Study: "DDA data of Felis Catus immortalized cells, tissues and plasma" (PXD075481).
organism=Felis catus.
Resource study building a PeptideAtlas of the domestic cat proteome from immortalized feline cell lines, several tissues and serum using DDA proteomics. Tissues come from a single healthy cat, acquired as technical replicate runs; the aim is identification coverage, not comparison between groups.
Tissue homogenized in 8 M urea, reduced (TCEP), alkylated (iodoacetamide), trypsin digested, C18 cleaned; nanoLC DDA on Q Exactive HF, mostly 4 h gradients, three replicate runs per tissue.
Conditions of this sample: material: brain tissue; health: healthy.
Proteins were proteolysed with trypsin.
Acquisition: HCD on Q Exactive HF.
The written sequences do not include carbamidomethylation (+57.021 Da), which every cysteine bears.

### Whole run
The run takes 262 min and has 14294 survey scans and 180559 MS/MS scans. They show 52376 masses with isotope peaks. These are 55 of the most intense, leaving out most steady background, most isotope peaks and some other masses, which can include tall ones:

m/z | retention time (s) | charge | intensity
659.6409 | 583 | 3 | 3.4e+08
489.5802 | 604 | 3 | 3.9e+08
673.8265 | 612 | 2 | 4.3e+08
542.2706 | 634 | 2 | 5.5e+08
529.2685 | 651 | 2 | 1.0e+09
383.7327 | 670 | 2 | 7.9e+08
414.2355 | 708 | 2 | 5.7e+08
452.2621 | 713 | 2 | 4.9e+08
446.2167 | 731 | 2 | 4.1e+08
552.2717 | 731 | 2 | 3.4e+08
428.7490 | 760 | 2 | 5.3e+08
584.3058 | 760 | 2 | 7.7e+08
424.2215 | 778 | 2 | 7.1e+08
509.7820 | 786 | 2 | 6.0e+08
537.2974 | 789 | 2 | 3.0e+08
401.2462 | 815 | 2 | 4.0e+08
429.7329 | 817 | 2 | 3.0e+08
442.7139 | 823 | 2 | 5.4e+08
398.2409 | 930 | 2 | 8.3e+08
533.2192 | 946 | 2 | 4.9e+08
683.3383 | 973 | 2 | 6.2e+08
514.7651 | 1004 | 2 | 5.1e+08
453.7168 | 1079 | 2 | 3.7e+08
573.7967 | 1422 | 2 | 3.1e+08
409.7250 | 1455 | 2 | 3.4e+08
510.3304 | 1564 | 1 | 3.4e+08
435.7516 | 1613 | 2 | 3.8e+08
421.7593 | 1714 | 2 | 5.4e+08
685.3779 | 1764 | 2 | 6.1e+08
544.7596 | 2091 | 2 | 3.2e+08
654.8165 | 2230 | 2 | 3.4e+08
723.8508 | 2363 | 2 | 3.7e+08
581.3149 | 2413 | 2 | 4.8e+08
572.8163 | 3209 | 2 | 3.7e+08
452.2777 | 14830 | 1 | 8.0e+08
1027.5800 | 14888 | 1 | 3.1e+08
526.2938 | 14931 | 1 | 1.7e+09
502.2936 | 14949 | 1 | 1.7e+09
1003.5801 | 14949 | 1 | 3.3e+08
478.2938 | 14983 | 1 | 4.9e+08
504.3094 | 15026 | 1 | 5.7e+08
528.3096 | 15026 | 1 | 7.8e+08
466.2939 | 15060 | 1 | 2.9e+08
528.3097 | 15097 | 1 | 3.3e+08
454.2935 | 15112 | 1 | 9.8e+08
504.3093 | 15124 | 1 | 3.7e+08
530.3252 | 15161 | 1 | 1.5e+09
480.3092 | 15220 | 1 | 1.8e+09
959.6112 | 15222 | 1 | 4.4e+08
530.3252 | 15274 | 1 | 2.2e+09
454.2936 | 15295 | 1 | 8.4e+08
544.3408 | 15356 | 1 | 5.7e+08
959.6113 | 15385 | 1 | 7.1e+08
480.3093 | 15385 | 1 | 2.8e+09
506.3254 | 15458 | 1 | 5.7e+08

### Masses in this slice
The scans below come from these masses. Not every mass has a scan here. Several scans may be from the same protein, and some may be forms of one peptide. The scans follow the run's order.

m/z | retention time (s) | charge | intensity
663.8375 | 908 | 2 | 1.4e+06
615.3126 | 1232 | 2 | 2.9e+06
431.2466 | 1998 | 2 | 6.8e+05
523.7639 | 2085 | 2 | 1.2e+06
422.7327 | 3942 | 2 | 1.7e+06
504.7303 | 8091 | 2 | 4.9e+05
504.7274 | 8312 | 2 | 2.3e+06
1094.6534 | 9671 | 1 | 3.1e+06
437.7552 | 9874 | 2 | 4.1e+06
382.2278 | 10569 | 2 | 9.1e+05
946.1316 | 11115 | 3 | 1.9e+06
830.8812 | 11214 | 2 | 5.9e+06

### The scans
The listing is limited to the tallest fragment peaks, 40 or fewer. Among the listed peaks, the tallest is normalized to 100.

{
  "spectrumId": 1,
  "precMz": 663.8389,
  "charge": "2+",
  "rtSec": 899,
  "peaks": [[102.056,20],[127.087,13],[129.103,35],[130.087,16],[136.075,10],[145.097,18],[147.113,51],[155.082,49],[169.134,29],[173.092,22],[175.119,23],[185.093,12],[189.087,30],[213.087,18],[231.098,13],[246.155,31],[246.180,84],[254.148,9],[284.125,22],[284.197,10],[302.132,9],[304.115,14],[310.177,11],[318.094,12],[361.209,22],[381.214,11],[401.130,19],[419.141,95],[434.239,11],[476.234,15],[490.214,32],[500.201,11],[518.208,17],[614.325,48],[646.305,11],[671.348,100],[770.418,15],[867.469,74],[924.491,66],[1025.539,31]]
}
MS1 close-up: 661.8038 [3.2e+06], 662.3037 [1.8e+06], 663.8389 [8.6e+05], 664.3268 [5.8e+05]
Fragment annotation:
y1 +R 175.119
y2 +A 246.155
y6 614.325
y7 +G 671.348
y8 +V 770.418
y9 +P 867.469
y9++ 434.239
y10 +G 924.491
y11 +T 1025.539
b2 +AT 173.092
b3 +E 302.132
b2-H2O 155.082
b3-H2O 284.125
a2 145.097
internal TE-H2O 213.087
internal TE 231.098
internal GPV 254.148
immonium E 102.056
Peptide: ATETGPVGPAAEAR (very strong)
Protein: Calponin-homology (CH) domain-containing protein (SPECC1, A0ABI7ZM49)

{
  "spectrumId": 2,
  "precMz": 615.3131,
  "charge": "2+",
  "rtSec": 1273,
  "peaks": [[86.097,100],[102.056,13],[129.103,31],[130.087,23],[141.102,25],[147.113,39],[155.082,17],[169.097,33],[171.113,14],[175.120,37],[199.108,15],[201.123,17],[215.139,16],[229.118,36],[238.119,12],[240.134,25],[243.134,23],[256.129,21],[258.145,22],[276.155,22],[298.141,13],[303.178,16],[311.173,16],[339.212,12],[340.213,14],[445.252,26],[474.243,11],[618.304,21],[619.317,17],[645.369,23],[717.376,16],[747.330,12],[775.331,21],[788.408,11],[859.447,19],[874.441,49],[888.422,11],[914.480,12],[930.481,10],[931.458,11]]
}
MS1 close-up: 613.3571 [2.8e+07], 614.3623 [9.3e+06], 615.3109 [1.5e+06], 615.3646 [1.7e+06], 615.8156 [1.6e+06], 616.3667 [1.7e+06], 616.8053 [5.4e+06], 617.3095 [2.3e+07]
Fragment annotation:
y1 +R 175.120
y2 +Q 303.178
y5 +SPM 618.304
y6 +V 717.376
y7 +A 788.408
y8 +A 859.447
y9 +A 930.481
Peptide: TTPAAAVSPMQR (strong)
Protein: Calponin-homology (CH) domain-containing protein (SPECC1, A0ABI7ZM49)

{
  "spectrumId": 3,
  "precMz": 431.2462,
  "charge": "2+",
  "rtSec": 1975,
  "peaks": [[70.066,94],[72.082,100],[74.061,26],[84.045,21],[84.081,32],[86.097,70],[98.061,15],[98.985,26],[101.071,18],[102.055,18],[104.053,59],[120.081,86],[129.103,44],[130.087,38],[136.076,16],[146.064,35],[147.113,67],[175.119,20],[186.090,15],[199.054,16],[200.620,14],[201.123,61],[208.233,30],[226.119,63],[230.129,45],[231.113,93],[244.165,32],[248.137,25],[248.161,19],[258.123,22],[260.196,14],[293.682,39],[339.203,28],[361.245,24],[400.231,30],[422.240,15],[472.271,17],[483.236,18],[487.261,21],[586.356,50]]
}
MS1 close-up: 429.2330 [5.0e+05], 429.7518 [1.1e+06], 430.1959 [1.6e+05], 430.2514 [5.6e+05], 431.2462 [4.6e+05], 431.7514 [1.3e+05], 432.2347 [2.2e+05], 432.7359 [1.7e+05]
Fragment annotation:
y1 +K 147.113
y2 +T 248.161
y3 +L 361.245
y5 +PQ 586.356
y5++ 293.682
y1-H2O 129.103
y1-NH3 130.087
b2-H2O 258.123
b4-H2O 483.236
a1 101.071
a2 248.137
precursor-H2O++ 422.240
internal PQ 226.119
internal PQL 339.203
immonium P 70.066
immonium T 74.061
immonium Q-NH3 84.045
immonium K-NH3 84.081
immonium L/I 86.097
immonium F 120.081
Peptide: QFPQLTK (strong)
Protein: NADH dehydrogenase [ubiquinone] 1 beta subcomplex subunit 2, mitochondrial (NDUFB2, A0ABI7YSD2)

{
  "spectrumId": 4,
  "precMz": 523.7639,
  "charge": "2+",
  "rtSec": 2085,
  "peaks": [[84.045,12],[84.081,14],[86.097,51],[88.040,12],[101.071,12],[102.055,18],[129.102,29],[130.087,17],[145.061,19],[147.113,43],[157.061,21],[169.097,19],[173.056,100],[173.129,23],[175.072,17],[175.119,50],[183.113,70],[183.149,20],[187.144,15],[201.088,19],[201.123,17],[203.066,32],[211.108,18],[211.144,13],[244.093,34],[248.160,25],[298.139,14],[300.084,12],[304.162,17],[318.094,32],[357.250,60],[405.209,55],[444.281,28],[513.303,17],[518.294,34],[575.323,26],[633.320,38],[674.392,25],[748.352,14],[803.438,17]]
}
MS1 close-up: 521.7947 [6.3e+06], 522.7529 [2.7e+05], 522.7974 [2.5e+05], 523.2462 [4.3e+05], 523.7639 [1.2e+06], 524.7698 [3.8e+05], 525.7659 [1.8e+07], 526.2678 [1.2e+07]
Fragment annotation:
y1 +K 147.113
y3 +PL 357.250
y4 +S 444.281
y5 +M 575.323
y6 +V 674.392
y7 +E 803.438
b2 +DG 173.056
b3 +A 244.093
y1-H2O 129.102
y1-NH3 130.087
a1 88.040
a2 145.061
immonium E-H2O 84.045
immonium K-NH3 84.081
immonium L/I 86.097
immonium E 102.055
Peptide: DGAEVMSPLK (very strong)
Protein: Actin like 6B (ACTL6B, A0ABI7W8Q0)

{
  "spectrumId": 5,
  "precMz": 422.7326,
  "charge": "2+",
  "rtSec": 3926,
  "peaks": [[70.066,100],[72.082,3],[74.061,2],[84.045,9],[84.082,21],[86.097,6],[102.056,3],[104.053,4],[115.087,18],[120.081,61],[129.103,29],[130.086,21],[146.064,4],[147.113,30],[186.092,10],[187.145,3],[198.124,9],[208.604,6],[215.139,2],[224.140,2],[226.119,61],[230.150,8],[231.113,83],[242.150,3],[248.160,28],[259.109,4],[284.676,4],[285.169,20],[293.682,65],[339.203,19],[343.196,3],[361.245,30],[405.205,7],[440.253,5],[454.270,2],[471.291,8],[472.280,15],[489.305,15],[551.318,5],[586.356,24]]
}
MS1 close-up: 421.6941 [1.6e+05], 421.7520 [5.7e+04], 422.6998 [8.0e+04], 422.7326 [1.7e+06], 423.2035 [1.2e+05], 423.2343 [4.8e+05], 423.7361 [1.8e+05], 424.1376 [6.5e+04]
Relative to scan 3, the neutral mass is about 17.03 Da lighter. Shared peaks include that scan's y1, y2, y3, y5 and y5++.
Fragment annotation:
y1 +K 147.113
y2 +T 248.160
y3 +L 361.245
y4 +Q 489.305
y5 +P 586.356
y5++ 293.682
b2 +[Gln->pyro-Glu]-QF 259.109
y1-H2O 129.103
y1-NH3 130.086
y2-H2O 230.150
y4-H2O 471.291
y4-NH3 472.280
y5-H2O++ 284.676
y5-NH3++ 285.169
a1 84.045
a2 231.113
internal LT-CO 187.145
internal PQ-CO 198.124
internal LT 215.139
internal PQ 226.119
internal QL 242.150
internal PQL 339.203
internal QLT 343.196
internal PQLT 440.253
immonium P 70.066
immonium T 74.061
immonium K-NH3 84.082
immonium L/I 86.097
immonium F 120.081
Peptide: [Gln->pyro-Glu]-QFPQLTK (very strong)
Protein: NADH dehydrogenase [ubiquinone] 1 beta subcomplex subunit 2, mitochondrial (NDUFB2, A0ABI7YSD2)

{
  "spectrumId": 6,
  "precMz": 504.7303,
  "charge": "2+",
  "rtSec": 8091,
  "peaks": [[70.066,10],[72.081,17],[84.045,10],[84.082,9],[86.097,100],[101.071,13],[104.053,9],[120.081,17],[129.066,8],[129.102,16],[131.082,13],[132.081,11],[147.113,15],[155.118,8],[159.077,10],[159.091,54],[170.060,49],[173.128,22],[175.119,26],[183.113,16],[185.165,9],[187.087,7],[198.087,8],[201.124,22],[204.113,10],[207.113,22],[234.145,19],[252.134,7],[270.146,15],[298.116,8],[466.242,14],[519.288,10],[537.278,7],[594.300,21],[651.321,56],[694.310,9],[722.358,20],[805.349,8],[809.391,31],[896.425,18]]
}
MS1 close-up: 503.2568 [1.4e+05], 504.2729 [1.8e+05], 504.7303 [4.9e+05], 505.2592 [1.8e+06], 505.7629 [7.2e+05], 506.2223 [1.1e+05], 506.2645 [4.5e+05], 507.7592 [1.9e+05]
Fragment annotation:
y1 +K 147.113
y2 +S 234.145
y6 694.310
y1-H2O 129.102
y7-NH3 805.349
b2-NH3 298.116
immonium E-H2O 84.045
immonium K-NH3 84.082
immonium Q 101.071
immonium M 104.053
immonium W 159.091
Peptide: WQAEMESK (strong)
Protein: Paralemmin-1 (PALM, A0ABI8A4I3)
Looks chimeric with: LSSAGGAGSFR/2 at m/z 505.26, with y1 175.119, b2 201.124, y4 466.242, y5 537.278, y6 594.300, y7 651.321, y8 722.358, y9 809.391, y10 896.425

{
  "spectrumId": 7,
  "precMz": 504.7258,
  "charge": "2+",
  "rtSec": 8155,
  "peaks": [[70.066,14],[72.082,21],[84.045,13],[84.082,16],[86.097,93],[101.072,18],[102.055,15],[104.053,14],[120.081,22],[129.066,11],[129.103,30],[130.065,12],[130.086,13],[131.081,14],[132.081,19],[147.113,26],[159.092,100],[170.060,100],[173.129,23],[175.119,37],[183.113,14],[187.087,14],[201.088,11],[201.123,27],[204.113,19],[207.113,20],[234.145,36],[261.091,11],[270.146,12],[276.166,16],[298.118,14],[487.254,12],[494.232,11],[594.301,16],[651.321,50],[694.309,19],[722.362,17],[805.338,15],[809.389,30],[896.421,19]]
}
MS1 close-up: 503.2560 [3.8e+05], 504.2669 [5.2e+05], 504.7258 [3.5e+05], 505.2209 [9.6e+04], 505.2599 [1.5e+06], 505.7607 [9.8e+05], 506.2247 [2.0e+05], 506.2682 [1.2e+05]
Same precursor as scan 6. Recurring here: that scan's y1, y2 and y6.
Fragment annotation:
y1 +K 147.113
y2 +S 234.145
y4 +ME 494.232
y6 +AE 694.309
y1-H2O 129.103
y1-NH3 130.086
y7-NH3 805.338
b2-NH3 298.118
immonium E-H2O 84.045
immonium K-NH3 84.082
immonium Q 101.072
immonium E 102.055
immonium M 104.053
immonium W 159.092
Peptide: WQAEMESK (very strong)
Protein: Paralemmin-1 (PALM, A0ABI8A4I3)
Looks chimeric with: LSSAGGAGSFR/2 at m/z 505.26, with y1 175.119, b2 201.123, y6 594.301, y7 651.321, y8 722.362, y9 809.389, y10 896.421

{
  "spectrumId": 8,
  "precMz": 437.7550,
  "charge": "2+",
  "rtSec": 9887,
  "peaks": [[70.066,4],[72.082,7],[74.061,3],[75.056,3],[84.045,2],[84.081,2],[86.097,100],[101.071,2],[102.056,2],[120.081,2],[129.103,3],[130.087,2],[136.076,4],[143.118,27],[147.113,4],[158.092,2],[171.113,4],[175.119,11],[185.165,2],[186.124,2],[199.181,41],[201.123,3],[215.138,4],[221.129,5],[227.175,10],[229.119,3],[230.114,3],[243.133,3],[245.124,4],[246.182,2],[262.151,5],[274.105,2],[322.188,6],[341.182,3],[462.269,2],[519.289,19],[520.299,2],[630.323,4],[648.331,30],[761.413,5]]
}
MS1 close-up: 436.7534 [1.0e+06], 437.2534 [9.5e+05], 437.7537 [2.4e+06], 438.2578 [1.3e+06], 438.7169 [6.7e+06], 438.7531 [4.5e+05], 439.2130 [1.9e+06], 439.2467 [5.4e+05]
Fragment annotation:
y1 +R 175.119
y2 +S 262.151
y4 +SI 462.269
y5 +G 519.289
y6 +E 648.331
y7 +L 761.413
b2 +LL 227.175
y1-NH3 158.092
y2-NH3 245.124
y6-H2O 630.323
a2 199.181
internal SI 201.123
internal LE-CO 215.138
internal LE 243.133
internal EGS 274.105
immonium E-H2O 84.045
immonium L/I 86.097
immonium E 102.056
Peptide: LLEGSISR (very strong)
Protein: Paralemmin-1 (PALM, A0ABI8A4I3)

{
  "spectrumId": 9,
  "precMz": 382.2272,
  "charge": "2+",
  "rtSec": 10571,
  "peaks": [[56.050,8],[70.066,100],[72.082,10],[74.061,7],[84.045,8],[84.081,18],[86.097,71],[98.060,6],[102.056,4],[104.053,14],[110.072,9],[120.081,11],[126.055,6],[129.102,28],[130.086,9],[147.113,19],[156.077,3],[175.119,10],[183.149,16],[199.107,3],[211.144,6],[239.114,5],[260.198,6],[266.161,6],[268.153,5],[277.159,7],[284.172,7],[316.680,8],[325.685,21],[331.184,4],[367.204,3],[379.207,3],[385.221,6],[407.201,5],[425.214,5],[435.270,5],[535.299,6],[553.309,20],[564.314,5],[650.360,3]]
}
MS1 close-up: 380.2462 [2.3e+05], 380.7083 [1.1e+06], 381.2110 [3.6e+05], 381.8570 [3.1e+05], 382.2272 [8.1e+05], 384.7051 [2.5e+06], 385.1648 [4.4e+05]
Fragment annotation:
y1 +K 147.113
y2 +H 284.172
y3 +T 385.221
y5 +PA 553.309
y5++ 277.159
y6 +P 650.360
y6++ 325.685
b2 +IP 211.144
y1-H2O 129.102
y1-NH3 130.086
y2-H2O 266.161
y3-H2O 367.204
y5-H2O 535.299
y5-H2O++ 268.153
y6-H2O++ 316.680
a2 183.149
internal TH 239.114
internal PATH 407.201
immonium P 70.066
immonium T 74.061
immonium K-NH3 84.081
immonium L/I 86.097
immonium H 110.072
Peptide: IPPATHK (very strong)
Protein: STI1 domain-containing protein (ST13, A0ABI8ABR4)

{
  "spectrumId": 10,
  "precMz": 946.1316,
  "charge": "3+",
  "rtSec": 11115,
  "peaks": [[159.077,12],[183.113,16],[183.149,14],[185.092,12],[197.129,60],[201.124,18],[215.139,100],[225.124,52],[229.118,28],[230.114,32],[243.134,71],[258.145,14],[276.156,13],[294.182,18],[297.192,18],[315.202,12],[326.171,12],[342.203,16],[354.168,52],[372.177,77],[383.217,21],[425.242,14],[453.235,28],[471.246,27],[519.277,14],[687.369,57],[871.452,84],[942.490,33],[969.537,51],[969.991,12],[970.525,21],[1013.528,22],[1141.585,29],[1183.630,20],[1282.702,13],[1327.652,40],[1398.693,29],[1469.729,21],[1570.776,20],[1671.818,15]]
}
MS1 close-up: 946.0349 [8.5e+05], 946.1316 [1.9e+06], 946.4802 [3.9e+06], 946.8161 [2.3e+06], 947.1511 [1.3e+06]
Fragment annotation:
y2 +EK 276.156
y4 +KD 519.277
y6 +PA 687.369
y8 +PS 871.452
y9 +A 942.490
y10 +A 1013.528
y12 +GA 1141.585
y14 +GE 1327.652
y15 +A 1398.693
y16 +A 1469.729
y17 +T 1570.776
y18 +T 1671.818
y21++ +GPL 969.991
b2 +EI 243.134
b3 +E 372.177
b4 +V 471.246
y2-H2O 258.145
b2-H2O 225.124
b3-H2O 354.168
b4-H2O 453.235
a2 215.139
internal PS 185.092
internal EV-CO 201.124
internal EV 229.118
internal PAK 297.192
internal IEV 342.203
Peptide: EIEVLENAGPLTTAAGEGAAAPSPAKDEK (strong)
Protein: Paralemmin-1 (PALM, A0ABI8A4I3)

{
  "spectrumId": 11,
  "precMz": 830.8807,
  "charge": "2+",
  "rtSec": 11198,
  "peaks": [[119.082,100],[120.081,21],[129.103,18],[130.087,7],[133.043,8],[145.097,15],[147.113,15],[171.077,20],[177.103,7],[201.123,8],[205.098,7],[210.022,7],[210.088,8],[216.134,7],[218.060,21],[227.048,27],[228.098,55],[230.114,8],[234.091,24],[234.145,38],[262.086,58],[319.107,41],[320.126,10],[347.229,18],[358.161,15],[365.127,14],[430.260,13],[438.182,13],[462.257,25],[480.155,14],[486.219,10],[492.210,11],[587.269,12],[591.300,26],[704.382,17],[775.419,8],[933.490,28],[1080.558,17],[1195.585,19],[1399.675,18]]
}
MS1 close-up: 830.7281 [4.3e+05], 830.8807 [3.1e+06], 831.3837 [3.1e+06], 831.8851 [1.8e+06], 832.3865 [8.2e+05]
Fragment annotation:
y1 +K 147.113
y2 +S 234.145
y3 +I 347.229
y4 +D 462.257
y5 +E 591.300
y6 +I 704.382
y7 +A 775.419
y9 +TG 933.490
y10 +F 1080.558
y11 +D 1195.585
y13 +GF 1399.675
b2 +TC 262.086
b3 +G 319.107
y1-H2O 129.103
y1-NH3 130.087
y2-H2O 216.134
a2 234.091
internal GF-CO 177.103
internal IS 201.123
internal GF 205.098
internal CG 218.060
internal TGA 230.114
internal GFD 320.126
internal IED 358.161
internal CGF 365.127
internal CGFD 480.155
immonium F 120.081
immonium C(cam) 133.043
Peptide: TCGFDFTGAIEDISK (very strong)
Protein: Aspartate aminotransferase (GOT2, A0ABI7W0V2)

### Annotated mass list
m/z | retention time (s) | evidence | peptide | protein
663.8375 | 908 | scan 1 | ATETGPVGPAAEAR | SPECC1
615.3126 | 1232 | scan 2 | TTPAAAVSPMQR | SPECC1
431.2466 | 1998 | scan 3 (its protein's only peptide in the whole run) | QFPQLTK | NDUFB2 (rests on one peptide)
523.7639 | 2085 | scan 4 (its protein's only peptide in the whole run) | DGAEVMSPLK | ACTL6B (rests on one peptide)
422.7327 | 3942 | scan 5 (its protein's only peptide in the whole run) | [Gln->pyro-Glu]-QFPQLTK | NDUFB2 (rests on one peptide)
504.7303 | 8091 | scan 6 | WQAEMESK | PALM
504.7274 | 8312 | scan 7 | WQAEMESK | PALM
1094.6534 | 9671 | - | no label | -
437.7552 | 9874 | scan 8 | LLEGSISR | PALM
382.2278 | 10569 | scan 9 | IPPATHK | ST13
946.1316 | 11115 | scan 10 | EIEVLENAGPLTTAAGEGAAAPSPAKDEK | PALM
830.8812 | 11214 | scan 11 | TCGFDFTGAIEDISK | GOT2

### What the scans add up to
- Scans 1 and 2: 2 peptides of Calponin-homology (CH) domain-containing protein (SPECC1, A0ABI7ZM49). These scans cover residues 643-656 and 925-936 of its 1137 residues.
- Scans 6, 7, 8 and 10: 3 peptides of Paralemmin-1 (PALM, A0ABI8A4I3). These scans cover residues 24-31, 82-89 and 93-121 of its 398 residues.